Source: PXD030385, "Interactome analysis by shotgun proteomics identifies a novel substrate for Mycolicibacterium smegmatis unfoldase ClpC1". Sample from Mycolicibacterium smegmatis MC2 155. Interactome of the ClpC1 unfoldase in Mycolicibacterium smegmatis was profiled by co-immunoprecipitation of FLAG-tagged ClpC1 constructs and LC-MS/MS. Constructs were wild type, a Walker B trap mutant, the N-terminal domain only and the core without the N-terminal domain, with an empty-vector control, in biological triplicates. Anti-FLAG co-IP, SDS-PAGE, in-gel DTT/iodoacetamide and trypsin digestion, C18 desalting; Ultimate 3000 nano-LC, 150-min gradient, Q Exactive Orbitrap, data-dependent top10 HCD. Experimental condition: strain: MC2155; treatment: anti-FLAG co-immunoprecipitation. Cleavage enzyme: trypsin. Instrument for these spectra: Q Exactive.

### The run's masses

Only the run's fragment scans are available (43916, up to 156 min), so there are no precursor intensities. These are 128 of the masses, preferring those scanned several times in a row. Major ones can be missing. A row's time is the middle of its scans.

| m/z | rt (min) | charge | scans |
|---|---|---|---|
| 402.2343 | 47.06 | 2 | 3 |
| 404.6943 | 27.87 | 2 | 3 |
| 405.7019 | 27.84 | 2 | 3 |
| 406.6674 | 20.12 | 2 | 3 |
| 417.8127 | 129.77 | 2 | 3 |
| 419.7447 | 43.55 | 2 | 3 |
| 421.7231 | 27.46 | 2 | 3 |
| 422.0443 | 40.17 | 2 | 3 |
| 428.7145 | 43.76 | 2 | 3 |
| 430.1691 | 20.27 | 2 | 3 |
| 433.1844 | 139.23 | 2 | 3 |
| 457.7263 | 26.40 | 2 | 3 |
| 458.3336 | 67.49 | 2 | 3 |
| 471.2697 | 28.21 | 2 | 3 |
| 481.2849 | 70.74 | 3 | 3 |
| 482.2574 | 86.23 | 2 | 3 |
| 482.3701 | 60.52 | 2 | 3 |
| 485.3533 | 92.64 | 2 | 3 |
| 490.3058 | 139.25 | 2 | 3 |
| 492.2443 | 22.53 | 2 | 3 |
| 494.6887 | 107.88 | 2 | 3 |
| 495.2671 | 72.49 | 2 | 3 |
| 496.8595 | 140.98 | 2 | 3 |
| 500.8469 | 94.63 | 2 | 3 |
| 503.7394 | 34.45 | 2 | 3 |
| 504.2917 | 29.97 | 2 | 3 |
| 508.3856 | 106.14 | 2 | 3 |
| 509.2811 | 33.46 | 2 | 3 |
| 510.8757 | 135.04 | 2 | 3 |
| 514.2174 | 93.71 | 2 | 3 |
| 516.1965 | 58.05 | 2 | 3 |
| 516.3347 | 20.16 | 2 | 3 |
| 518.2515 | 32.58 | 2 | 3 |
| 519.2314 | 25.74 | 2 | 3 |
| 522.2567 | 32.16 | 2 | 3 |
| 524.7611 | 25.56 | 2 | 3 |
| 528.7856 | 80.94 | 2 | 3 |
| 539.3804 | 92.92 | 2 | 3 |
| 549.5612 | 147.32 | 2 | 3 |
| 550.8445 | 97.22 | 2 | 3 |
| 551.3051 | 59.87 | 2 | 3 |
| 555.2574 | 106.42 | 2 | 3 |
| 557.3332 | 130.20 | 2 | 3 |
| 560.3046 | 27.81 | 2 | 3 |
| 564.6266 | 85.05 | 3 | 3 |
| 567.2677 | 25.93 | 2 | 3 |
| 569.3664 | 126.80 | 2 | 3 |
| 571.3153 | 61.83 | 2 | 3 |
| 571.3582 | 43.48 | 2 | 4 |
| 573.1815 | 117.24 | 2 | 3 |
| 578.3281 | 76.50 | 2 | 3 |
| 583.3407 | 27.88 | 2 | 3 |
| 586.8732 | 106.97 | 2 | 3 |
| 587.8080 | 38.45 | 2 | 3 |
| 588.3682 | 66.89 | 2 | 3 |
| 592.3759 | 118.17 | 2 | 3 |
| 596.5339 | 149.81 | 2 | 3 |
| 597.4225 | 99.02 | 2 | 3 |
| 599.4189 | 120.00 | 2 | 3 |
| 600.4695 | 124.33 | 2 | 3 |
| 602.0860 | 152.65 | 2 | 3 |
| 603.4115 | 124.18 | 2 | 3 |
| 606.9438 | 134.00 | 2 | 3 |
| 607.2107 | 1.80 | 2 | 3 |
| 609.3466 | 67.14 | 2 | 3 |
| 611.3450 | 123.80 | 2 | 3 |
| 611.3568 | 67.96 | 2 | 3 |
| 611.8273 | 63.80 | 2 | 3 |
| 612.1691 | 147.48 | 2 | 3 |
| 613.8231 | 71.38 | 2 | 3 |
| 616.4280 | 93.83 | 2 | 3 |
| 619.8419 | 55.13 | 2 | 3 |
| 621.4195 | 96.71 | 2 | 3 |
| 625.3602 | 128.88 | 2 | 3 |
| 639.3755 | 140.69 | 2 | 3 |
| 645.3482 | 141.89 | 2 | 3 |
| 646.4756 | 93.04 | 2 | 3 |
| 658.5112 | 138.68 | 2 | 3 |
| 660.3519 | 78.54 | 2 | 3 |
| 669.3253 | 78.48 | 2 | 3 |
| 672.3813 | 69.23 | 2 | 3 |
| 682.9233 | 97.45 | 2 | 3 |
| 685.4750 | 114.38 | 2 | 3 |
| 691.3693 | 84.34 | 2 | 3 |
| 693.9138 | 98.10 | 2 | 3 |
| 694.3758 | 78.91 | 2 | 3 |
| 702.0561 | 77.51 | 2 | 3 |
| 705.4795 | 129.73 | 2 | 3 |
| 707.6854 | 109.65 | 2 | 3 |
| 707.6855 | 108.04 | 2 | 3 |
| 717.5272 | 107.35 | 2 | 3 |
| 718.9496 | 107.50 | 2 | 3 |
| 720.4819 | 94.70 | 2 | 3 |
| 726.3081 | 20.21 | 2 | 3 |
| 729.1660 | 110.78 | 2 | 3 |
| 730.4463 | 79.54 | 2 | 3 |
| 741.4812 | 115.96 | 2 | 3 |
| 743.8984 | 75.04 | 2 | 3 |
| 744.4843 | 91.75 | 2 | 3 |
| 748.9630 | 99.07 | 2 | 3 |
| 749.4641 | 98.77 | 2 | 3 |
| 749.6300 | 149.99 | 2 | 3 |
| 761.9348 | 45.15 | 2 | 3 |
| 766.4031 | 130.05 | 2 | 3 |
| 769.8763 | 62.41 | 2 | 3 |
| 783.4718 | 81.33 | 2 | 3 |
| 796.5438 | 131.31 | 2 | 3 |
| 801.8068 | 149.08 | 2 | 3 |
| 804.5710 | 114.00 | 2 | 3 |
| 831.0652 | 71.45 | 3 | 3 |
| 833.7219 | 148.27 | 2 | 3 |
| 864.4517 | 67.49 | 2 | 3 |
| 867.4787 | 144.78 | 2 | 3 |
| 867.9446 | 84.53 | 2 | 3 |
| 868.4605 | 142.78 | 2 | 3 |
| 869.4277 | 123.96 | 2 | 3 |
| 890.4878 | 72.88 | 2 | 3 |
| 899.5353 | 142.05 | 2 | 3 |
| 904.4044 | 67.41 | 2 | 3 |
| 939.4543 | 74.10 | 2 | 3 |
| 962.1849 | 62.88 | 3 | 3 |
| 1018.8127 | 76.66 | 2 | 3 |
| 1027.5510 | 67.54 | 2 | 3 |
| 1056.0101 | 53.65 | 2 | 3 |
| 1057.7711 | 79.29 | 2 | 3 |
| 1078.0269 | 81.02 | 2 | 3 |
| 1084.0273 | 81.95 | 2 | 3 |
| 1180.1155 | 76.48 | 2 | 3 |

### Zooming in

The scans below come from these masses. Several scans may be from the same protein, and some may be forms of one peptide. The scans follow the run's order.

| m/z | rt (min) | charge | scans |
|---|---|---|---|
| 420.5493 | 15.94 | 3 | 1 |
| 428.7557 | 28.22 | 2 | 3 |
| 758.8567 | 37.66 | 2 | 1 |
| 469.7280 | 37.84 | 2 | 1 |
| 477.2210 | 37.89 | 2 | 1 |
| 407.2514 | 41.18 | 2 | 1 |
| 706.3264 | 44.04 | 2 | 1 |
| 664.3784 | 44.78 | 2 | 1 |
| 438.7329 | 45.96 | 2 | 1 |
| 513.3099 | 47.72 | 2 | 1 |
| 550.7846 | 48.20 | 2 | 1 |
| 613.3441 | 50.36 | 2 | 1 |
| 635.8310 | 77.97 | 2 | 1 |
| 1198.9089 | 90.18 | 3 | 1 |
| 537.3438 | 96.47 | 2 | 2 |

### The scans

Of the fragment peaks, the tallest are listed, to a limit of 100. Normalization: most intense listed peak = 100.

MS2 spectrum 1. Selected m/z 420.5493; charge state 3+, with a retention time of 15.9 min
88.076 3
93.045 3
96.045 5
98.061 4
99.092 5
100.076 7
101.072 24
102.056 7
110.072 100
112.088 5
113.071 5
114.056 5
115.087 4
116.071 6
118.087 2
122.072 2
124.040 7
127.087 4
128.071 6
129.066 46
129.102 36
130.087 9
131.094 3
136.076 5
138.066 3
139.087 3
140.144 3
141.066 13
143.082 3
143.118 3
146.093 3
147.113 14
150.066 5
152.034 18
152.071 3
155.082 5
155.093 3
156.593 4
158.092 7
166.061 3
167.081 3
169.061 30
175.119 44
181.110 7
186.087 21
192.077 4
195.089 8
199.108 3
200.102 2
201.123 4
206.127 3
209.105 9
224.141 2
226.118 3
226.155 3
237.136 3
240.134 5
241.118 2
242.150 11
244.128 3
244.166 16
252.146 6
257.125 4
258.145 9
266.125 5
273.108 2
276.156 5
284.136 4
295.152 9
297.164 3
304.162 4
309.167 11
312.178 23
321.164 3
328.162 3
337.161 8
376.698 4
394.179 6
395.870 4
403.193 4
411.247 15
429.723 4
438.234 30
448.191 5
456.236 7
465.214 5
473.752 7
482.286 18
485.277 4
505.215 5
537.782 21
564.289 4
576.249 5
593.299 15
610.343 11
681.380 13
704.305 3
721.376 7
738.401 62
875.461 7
Peaks accounted for: y1 175.12 | y2 312.18 | y2++ 156.59 | y3 411.25 | y3++ 206.13 | y4 482.29 | y5 610.34 | y6 681.38 | y7 738.40 | y8 875.46 | y8++ 438.23 | y9++ 473.75 | y11++ 537.78 | b2 186.09 | y2-NH3 295.15 | y5-NH3++ 297.16 | y7-NH3 721.38 | y8-NH3++ 429.72 | y12-NH3++ 593.30 | b2-NH3 169.06 | b6-NH3 505.22 | a2 158.09 | internal AA-CO 115.09 | internal GA 129.07 | internal AA 143.08 | internal AH-CO 181.11 | internal HG 195.09 | internal AQ 200.10 | internal AH 209.11 | internal VH 237.14 | internal QGA 257.13 | internal AHG 266.13 | internal QGAA 328.16 | internal GAAH 337.16 | Q immonium 101.07 | H immonium 110.07 | R-NH3 immonium 112.09
Peptide: GQGAAHGAQAVHR (99%)

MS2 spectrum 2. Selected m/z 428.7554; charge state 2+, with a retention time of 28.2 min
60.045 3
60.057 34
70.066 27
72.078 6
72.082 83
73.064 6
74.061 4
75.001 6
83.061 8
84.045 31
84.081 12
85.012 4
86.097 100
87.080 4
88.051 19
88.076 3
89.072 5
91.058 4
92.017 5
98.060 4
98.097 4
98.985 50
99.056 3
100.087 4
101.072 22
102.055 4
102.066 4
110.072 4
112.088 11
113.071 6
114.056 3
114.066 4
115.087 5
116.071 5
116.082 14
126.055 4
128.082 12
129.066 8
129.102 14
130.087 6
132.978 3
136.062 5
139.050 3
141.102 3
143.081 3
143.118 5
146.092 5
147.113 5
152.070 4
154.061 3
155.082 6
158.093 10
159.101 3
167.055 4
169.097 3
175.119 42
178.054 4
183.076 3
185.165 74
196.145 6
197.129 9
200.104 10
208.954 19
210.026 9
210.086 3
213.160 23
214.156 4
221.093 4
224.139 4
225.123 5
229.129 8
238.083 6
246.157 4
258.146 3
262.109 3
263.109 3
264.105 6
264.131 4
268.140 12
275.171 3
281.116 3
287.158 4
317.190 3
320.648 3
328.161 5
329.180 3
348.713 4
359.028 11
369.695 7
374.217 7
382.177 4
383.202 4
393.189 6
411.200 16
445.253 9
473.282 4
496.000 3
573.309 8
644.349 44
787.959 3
Peaks accounted for: y1 175.12 | y2 246.16 | y3 317.19 | y4 445.25 | y5 573.31 | y5++ 287.16 | y6 644.35 | b2 213.16 | y1-NH3 158.09 | y2-NH3 229.13 | a2 185.17 | internal AQQ 328.16 | V immonium 72.08 | Q-NH3 immonium 84.05 | L/I immonium 86.10 | Q immonium 101.07 | R-NH3 immonium 112.09
Peptide: VIAQQAAR (99%)

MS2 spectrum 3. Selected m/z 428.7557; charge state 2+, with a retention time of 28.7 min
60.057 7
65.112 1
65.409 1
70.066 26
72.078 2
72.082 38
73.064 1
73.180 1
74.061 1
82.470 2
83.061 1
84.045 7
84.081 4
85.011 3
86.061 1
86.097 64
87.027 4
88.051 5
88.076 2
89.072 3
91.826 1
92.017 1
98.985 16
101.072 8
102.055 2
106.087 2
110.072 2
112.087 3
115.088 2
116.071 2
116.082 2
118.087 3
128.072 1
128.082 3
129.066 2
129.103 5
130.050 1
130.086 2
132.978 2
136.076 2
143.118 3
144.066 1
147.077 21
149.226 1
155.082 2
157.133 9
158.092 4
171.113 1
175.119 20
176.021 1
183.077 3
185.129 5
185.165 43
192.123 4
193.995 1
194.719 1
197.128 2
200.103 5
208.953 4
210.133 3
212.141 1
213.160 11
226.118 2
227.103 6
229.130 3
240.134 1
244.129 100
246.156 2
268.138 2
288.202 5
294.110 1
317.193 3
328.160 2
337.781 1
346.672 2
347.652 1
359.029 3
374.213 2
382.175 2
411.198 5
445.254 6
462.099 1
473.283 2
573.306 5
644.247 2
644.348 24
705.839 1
The same precursor as scan 2. Shared peaks include that scan's b2, y1, y2, y3, y4, y5 and y6.
Peaks accounted for: y1 175.12 | y2 246.16 | y3 317.19 | y4 445.25 | y5 573.31 | y6 644.35 | b2 213.16 | y1-NH3 158.09 | y2-NH3 229.13 | a2 185.17 | internal AQQ 328.16 | V immonium 72.08 | Q-NH3 immonium 84.05 | L/I immonium 86.10 | Q immonium 101.07 | R-NH3 immonium 112.09
Peptide: VIAQQAAR (99%)

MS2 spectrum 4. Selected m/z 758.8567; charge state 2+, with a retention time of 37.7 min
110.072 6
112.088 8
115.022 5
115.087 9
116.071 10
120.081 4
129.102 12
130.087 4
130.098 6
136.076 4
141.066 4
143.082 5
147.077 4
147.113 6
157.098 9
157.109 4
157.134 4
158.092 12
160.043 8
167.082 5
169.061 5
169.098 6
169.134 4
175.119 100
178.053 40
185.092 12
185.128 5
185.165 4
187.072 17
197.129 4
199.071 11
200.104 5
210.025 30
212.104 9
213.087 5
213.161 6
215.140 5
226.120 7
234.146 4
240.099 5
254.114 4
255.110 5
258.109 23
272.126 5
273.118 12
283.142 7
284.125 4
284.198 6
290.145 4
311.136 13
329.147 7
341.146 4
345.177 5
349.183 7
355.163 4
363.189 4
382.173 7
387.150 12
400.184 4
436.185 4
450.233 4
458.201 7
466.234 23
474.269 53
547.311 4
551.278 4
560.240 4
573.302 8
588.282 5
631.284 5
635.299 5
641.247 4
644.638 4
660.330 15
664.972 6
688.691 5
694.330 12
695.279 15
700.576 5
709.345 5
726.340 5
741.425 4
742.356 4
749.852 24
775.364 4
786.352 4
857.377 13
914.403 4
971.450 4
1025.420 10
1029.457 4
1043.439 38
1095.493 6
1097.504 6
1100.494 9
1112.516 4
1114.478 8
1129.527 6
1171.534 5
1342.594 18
Peaks accounted for: y1 175.12 | y2 290.15 | y4 474.27 | y6 660.33 | y7 775.36 | y8++ 466.23 | y14++ 694.33 | b2 187.07 | b3 258.11 | b4 329.15 | b5 400.18 | b8 742.36 | b9 857.38 | b11 1043.44 | b12 1114.48 | b14 1342.59 | y1-H2O 157.11 | y1-NH3 158.09 | y2-NH3 273.12 | y9-NH3 1029.46 | y10-NH3 1100.49 | y11-NH3 1171.53 | b2-H2O 169.06 | b3-H2O 240.10 | b4-H2O 311.14 | b5-H2O 382.17 | precursor-H2O++ 749.85 | internal AA-CO 115.09 | internal AA 143.08 | internal AI-CO 157.13 | internal AI 185.13 | internal GAA 200.10 | internal ADRD 458.20 | R-NH3 immonium 112.09
Peptide: EGAAAADRDADAIDR (99%)

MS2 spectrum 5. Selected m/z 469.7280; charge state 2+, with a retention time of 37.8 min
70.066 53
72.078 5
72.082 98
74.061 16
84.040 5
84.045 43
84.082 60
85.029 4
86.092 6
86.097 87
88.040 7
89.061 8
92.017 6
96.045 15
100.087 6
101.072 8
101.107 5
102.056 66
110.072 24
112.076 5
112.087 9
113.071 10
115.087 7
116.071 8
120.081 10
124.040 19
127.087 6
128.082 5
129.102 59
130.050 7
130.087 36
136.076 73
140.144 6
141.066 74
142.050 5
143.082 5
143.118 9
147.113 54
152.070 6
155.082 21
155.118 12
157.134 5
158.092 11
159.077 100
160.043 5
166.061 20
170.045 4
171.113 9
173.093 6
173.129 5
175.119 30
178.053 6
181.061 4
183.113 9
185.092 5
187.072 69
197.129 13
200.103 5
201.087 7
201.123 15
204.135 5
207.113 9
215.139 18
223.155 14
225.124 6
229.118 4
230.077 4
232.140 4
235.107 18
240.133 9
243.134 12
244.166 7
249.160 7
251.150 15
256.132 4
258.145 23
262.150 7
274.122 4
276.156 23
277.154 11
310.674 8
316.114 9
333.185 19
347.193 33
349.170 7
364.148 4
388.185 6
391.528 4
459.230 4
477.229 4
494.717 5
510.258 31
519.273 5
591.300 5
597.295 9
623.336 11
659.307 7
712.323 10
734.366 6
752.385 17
Peaks accounted for: y1 147.11 | y2 276.16 | y3 347.19 | y4 510.26 | y5 623.34 | y6 752.39 | b2 187.07 | b3 316.11 | y1-H2O 129.10 | y1-NH3 130.09 | y2-H2O 258.15 | y6-H2O 734.37 | a2 159.08 | internal YAE 364.15 | E-H2O immonium 84.05 | K-NH3 immonium 84.08 | L/I immonium 86.10 | K immonium 101.11 | E immonium 102.06 | Y immonium 136.08
Peptide: GEELYAEK (99%)

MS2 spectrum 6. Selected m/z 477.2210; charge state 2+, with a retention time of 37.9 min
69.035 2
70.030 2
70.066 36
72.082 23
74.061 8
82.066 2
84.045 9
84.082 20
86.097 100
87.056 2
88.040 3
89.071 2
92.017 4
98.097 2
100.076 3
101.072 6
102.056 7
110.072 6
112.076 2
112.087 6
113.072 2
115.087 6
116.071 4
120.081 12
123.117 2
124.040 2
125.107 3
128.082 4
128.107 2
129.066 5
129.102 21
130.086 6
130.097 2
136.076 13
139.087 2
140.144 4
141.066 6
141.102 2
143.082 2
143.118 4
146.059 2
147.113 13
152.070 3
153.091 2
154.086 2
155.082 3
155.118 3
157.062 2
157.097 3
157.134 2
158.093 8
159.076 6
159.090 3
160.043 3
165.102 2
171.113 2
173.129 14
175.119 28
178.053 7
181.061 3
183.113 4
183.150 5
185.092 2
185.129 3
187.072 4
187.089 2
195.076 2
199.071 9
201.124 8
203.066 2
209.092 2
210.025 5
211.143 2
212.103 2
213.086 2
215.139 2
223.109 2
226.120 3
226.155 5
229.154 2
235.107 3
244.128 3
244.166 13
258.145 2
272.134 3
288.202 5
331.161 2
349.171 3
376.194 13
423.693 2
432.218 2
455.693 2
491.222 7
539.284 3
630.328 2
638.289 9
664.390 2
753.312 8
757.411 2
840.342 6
Peaks accounted for: y1 175.12 | y3 376.19 | y4 491.22 | y5 638.29 | y6 753.31 | y7 840.34 | b2 201.12 | y1-NH3 158.09 | y2-NH3 272.13 | b2-H2O 183.11 | a2 173.13 | L/I immonium 86.10 | N immonium 87.06 | D immonium 88.04 | R-NH3 immonium 112.09 | F immonium 120.08
Peptide: LSDFDSNR (99%)

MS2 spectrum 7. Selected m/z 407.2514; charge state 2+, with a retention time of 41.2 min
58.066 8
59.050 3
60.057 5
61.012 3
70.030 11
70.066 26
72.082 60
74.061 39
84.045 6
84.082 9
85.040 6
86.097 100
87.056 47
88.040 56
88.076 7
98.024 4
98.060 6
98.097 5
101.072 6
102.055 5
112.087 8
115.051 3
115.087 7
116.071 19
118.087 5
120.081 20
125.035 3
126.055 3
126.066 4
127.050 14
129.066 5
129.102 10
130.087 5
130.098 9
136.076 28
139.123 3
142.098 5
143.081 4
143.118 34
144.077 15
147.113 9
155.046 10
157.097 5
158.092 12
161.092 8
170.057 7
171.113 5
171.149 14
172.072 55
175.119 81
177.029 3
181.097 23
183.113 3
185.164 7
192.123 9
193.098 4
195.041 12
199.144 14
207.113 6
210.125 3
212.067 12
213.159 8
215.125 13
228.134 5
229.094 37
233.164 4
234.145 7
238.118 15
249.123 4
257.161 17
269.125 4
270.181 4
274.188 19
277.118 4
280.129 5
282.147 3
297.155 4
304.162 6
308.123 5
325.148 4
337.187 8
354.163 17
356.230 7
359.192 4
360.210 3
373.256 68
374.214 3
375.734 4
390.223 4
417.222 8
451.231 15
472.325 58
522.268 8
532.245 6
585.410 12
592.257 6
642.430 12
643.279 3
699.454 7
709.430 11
Peaks accounted for: y1 175.12 | y2 274.19 | y3 373.26 | y4 472.33 | y5 585.41 | y6 642.43 | y7 699.45 | b2 172.07 | b3 229.09 | y1-NH3 158.09 | y2-NH3 257.16 | y3-NH3 356.23 | b2-NH3 155.05 | b3-NH3 212.07 | b4-NH3 325.15 | a1 87.06 | a2 144.08 | internal GG 115.05 | internal GL-CO 143.12 | internal GL 171.11 | internal VV-CO 171.15 | internal LV-CO 185.16 | internal VV 199.14 | internal LV 213.16 | internal GGL 228.13 | internal GLV 270.18 | V immonium 72.08 | L/I immonium 86.10 | R-NH3 immonium 112.09
Peptide: NGGLVVVR (99%)

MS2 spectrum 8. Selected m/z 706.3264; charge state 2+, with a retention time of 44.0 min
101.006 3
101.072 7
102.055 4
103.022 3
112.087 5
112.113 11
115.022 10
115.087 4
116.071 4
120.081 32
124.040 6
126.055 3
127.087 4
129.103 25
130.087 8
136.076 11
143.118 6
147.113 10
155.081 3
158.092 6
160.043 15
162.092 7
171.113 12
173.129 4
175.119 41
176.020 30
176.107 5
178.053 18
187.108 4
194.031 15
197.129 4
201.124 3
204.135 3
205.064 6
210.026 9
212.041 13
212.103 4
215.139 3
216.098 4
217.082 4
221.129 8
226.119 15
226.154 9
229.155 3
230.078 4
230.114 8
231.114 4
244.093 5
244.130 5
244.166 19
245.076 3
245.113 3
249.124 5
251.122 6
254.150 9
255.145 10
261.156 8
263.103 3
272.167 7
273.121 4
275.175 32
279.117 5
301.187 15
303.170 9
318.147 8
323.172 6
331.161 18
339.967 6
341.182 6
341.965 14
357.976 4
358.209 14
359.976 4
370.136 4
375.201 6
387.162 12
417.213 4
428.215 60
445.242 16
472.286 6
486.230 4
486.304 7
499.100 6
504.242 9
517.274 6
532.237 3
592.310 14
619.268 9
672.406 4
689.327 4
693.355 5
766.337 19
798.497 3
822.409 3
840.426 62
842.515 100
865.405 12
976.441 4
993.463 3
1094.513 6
Peaks accounted for: y1 147.11 | y2 261.16 | y3 375.20 | y4 504.24 | y5 619.27 | y6 766.34 | y7 865.41 | y8 993.46 | y9 1094.51 | b2 171.11 | b3 318.15 | y1-H2O 129.10 | y1-NH3 130.09 | y2-NH3 244.13 | y4-H2O 486.23 | y8-NH3 976.44 | b3-CH4SO 254.15 | a2 143.12 | Q immonium 101.07 | E immonium 102.06 | F immonium 120.08
Peptide: LGM[+15.9949]TQVFDENNK (90%)

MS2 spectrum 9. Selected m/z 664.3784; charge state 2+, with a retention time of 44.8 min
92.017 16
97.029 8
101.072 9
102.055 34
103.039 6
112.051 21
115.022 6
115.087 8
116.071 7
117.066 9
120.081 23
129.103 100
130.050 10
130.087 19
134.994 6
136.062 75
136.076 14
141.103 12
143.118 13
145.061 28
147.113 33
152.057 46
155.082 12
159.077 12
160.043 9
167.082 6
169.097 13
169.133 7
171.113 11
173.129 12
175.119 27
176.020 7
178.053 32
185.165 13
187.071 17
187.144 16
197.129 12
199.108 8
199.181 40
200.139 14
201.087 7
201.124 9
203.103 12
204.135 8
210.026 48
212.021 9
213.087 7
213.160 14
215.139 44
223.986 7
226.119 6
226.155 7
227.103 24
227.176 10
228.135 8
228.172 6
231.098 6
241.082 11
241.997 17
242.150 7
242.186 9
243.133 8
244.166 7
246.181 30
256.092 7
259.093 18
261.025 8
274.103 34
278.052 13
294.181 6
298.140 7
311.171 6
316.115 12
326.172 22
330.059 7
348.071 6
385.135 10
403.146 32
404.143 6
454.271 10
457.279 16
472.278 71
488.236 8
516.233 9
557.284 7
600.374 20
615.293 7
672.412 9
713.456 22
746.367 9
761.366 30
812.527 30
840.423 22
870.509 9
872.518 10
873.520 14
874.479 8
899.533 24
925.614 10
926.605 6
Peaks accounted for: y1 147.11 | y2 246.18 | y4 472.28 | y5 600.37 | y6 713.46 | y7 812.53 | y8 925.61 | b2 145.06 | b3 274.10 | b4 403.15 | b5 516.23 | b6 615.29 | y1-H2O 129.10 | y1-NH3 130.09 | y2-H2O 228.17 | y4-H2O 454.27 | b3-H2O 256.09 | b4-H2O 385.14 | a2 117.07 | a5 488.24 | internal GEE 316.12 | internal PEV 326.17 | E immonium 102.06
Peptide: SGEEIVLKPEVK (99%)

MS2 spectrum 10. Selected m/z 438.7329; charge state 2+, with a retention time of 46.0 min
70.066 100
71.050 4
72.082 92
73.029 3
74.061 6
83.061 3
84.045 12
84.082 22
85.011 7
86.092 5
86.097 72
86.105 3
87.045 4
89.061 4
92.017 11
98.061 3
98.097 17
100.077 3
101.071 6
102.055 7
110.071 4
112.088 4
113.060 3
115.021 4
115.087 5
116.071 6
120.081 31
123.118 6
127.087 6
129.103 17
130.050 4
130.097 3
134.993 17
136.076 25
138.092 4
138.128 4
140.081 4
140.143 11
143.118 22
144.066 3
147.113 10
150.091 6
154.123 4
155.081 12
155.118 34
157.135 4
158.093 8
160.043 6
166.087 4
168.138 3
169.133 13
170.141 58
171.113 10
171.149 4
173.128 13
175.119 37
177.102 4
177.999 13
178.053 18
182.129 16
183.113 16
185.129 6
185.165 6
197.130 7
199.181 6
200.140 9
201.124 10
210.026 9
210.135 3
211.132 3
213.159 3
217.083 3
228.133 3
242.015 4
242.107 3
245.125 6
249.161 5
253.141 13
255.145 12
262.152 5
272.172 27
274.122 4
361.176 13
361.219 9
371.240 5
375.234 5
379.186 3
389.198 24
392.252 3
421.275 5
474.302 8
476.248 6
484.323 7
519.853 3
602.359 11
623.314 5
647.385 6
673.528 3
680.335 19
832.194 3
Peaks accounted for: y1 175.12 | y2 262.15 | y3 361.22 | y4 476.25 | y5 623.31 | y6 680.34 | y7++ 389.20 | b2 197.13 | y1-NH3 158.09 | y2-NH3 245.13 | a2 169.13 | P immonium 70.07 | V immonium 72.08 | R-NH3 immonium 112.09 | F immonium 120.08
Peptide: VPGFDVSR (99%)

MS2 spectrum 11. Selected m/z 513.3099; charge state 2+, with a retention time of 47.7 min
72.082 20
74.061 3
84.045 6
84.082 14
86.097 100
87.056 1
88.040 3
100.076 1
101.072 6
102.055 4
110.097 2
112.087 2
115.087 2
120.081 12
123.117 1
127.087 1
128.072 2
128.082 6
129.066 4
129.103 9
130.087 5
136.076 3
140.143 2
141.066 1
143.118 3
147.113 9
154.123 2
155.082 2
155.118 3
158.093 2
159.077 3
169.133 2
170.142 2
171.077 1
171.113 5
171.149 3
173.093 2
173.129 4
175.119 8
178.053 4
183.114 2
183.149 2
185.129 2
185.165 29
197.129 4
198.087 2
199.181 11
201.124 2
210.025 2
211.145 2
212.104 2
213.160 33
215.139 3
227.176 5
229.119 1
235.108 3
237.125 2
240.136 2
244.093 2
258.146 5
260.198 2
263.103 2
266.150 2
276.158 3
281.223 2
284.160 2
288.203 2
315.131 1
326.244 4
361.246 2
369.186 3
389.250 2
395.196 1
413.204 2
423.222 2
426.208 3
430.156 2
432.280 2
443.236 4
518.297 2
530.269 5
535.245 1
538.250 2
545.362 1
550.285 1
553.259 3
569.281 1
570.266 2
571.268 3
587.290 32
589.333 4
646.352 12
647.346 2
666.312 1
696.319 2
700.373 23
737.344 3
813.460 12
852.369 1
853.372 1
Peaks accounted for: y1 175.12 | y4 443.24 | y5 530.27 | y6 587.29 | y7 700.37 | y8 813.46 | b2 213.16 | b3 326.24 | y1-NH3 158.09 | y3-NH3 369.19 | y4-NH3 426.21 | y6-H2O 569.28 | y6-NH3 570.27 | a2 185.17 | internal GP-CO 127.09 | internal LG-CO 143.12 | internal GP 155.08 | internal LG 171.11 | internal LI-CO 199.18 | internal PN 212.10 | internal LI 227.18 | internal LGS-H2O 240.14 | internal LGS 258.15 | V immonium 72.08 | L/I immonium 86.10 | N immonium 87.06 | R-NH3 immonium 112.09
Peptide: VLILGSGPNR (99%)

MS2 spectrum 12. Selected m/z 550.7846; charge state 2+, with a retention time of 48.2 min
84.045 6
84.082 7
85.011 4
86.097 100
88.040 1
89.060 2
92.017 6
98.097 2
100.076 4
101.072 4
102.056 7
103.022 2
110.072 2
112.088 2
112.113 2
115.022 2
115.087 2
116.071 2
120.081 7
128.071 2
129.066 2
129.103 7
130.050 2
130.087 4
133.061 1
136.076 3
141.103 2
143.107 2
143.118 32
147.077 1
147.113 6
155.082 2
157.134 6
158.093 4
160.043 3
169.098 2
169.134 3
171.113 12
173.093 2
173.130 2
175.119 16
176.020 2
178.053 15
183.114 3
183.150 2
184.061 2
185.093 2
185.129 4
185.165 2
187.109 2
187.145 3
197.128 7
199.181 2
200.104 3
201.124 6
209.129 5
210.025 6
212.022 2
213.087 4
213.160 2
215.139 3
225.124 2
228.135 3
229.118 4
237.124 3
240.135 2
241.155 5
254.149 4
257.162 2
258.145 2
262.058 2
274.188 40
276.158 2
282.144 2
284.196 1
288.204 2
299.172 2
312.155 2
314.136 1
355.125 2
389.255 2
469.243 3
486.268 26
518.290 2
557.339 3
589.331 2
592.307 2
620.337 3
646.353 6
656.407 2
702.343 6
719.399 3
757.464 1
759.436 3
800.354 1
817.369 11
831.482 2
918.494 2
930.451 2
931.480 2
Peaks accounted for: y1 175.12 | y2 274.19 | y4 486.27 | y6 702.34 | y7 817.37 | y8 930.45 | b2 171.11 | b3 284.20 | y1-NH3 158.09 | y2-NH3 257.16 | y4-NH3 469.24 | a2 143.12 | internal DP-CO 185.09 | internal ID-CO 201.12 | internal DP 213.09 | internal ID 229.12 | internal PDV 312.16 | internal TDP 314.14 | L/I immonium 86.10 | D immonium 88.04 | R-NH3 immonium 112.09
Peptide: GLIDTDPDVR (99%)

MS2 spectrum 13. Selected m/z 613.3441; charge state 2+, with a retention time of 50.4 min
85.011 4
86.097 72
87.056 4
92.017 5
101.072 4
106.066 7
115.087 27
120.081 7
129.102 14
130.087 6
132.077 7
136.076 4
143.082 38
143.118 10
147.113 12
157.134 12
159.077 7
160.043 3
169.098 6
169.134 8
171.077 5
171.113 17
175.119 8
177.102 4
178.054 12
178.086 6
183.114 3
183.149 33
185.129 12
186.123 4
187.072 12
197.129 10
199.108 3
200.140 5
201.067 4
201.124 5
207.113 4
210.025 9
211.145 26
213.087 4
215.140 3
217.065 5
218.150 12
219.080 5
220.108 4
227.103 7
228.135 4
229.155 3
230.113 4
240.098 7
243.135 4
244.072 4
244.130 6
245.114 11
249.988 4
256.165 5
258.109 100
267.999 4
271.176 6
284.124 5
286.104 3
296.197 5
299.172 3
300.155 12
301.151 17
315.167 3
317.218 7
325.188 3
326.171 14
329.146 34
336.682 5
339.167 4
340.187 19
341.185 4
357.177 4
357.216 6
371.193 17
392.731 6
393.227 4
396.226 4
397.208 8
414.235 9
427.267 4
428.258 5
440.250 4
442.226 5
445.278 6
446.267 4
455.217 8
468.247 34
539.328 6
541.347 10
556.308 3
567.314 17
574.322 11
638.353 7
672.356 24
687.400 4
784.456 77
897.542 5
Peaks accounted for: y1 147.11 | y2 218.15 | y3 317.22 | y4 445.28 | y5 574.32 | y6 687.40 | y7 784.46 | y7++ 392.73 | y8 897.54 | b2 143.08 | b3 258.11 | b4 329.15 | b5 442.23 | y1-H2O 129.10 | y1-NH3 130.09 | y2-H2O 200.14 | y2-NH3 201.12 | y4-H2O 427.27 | y5-H2O 556.31 | b3-H2O 240.10 | a2 115.09 | a3 230.11 | a4 301.15 | a5 414.24 | internal VA-CO 143.12 | internal AL-CO 157.13 | internal AD-CO 159.08 | internal VA 171.11 | internal LP-CO 183.15 | internal AL 185.13 | internal AD 187.07 | internal LP 211.15 | internal IE-CO 215.14 | internal QV 228.14 | internal IE 243.14 | internal QVA 299.17 | internal DAL 300.16 | internal EQV-H2O 339.17 | internal PIE 340.19 | internal EQV 357.18 | internal IEQ 371.19 | internal DALP 397.21 | internal PIEQ 468.25 | internal PIEQV 567.31 | internal PIEQVA 638.35 | L/I immonium 86.10 | Q immonium 101.07
Peptide: AADALPIEQVAK (99%)

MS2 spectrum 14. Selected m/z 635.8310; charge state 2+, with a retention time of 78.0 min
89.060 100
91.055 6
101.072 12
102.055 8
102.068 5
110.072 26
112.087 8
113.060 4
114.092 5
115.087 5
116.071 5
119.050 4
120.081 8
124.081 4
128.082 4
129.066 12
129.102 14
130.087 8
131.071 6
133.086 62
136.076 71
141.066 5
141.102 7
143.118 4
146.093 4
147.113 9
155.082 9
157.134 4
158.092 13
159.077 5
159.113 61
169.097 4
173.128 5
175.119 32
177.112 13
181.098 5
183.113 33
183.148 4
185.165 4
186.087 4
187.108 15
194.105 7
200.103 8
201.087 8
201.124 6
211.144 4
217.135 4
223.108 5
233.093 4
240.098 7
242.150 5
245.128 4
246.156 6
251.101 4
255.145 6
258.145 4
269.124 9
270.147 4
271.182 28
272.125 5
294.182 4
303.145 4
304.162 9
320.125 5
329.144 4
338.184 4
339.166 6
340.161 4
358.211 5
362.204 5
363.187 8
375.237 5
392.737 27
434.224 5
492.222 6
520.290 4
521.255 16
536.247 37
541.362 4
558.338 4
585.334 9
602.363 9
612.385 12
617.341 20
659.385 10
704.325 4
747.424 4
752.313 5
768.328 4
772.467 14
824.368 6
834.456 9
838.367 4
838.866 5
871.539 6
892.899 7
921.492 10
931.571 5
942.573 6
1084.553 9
Peaks accounted for: y1 147.11 | y3 363.19 | y4 434.22 | y5 521.26 | y7 747.42 | y8 834.46 | y9 921.49 | y10 1084.55 | b2 187.11 | y1-H2O 129.10 | y1-NH3 130.09 | y2-H2O 258.15 | b2-H2O 169.10 | a2 159.11 | E immonium 102.06 | Y immonium 136.08
Peptide: SVYSSLISASEK (99%)

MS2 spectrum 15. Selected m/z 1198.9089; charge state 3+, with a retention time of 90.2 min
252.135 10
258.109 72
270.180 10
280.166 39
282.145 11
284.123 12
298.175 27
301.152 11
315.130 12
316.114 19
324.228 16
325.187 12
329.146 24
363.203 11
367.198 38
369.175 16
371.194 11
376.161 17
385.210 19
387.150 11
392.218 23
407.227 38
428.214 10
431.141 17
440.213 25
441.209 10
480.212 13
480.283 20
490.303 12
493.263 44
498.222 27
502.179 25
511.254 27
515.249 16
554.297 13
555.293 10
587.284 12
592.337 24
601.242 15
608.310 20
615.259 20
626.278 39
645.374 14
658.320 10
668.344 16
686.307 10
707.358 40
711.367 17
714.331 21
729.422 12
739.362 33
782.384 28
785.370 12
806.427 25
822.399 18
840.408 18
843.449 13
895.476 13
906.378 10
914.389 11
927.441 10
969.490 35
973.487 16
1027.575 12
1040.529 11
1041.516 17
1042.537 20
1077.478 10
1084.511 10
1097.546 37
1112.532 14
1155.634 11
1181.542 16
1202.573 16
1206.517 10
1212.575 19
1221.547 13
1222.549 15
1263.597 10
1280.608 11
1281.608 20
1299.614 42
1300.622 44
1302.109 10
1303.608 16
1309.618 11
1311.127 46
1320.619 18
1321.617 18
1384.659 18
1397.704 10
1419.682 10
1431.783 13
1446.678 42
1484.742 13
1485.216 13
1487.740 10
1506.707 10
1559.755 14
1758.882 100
Peaks accounted for: y4 392.22 | y5 493.26 | y6 592.34 | y7 707.36 | y8 806.43 | y9 969.49 | y10 1040.53 | y11 1097.55 | y12 1212.58 | y13 1299.61 | y14 1446.68 | y15 1559.76 | b6 615.26 | b7 714.33 | b8 785.37 | b10 1077.48 | b11 1206.52 | y13-H2O 1281.61 | internal GQE 315.13 | internal DEA 316.11 | internal QEL 371.19 | internal DEAA 387.15 | internal GQEL 428.21 | internal DDEA 431.14 | y13 13C 1300.62
Peptide: LDDEAAVAEYEVGQELTAEIFSDGAYVDVTGTSK isolated at M+2 (90%)

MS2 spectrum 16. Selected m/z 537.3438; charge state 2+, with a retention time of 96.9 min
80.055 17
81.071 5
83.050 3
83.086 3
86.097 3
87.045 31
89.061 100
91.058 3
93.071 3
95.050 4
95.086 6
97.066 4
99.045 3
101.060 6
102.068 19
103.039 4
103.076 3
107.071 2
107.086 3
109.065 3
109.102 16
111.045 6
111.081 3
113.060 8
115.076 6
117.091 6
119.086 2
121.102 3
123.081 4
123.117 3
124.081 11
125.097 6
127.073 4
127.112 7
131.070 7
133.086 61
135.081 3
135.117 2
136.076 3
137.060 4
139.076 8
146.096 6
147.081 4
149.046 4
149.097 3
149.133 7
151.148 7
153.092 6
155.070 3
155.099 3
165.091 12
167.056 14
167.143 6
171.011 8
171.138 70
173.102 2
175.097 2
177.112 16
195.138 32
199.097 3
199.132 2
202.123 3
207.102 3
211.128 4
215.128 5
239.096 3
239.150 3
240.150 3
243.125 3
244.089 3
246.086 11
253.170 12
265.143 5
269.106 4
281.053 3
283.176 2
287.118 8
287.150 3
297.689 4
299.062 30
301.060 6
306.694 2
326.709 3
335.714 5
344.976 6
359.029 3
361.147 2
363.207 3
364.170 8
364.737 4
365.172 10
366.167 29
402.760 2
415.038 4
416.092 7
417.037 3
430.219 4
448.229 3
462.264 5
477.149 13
Peaks accounted for: none made
Peptide: unknown

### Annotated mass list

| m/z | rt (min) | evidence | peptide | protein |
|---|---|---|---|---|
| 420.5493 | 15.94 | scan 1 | GQGAAHGAQAVHR | rplC |
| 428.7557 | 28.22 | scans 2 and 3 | VIAQQAAR | carB |
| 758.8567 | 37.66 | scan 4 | EGAAAADRDADAIDR | fgd |
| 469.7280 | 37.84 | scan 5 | GEELYAEK | fgd |
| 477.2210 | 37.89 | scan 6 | LSDFDSNR | gyrA |
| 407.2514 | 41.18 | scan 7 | NGGLVVVR | rplC |
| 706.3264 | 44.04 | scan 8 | LGM[+15.9949]TQVFDENNK | rplC |
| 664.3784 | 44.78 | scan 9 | SGEEIVLKPEVK | Isocitrate dehydrogenase [NADP] (A0QSZ3) |
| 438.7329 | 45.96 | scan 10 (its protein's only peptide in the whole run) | VPGFDVSR | fadE3 (rests on one peptide) |
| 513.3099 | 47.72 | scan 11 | VLILGSGPNR | carB |
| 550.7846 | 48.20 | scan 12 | GLIDTDPDVR | dnaE1 |
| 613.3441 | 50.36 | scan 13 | AADALPIEQVAK | fgd |
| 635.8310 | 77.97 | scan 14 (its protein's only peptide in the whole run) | SVYSSLISASEK | mftD (rests on one peptide) |
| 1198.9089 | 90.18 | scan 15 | LDDEAAVAEYEVGQELTAEIFSDGAYVDVTGTSK isolated at M+2 | rplC |
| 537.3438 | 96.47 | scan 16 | unlabelled | - |

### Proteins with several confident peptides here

- Scans 1, 7, 8 and 15: 4 peptides of Large ribosomal subunit protein uL3 (rplC, A0QSD1). These scans cover residues 11-22, 86-119, 134-146 and 202-209 of its 217 residues.
- Scans 2, 3 and 11: 2 peptides of Carbamoyl phosphate synthase large chain (carB, A0QWS5). These scans cover residues 77-84 and 568-577 of its 1115 residues.
- Scans 4, 5 and 13: 3 peptides of F420-dependent glucose-6-phosphate dehydrogenase (fgd, A0QQJ4). These scans cover residues 199-206, 213-227 and 271-282 of its 336 residues.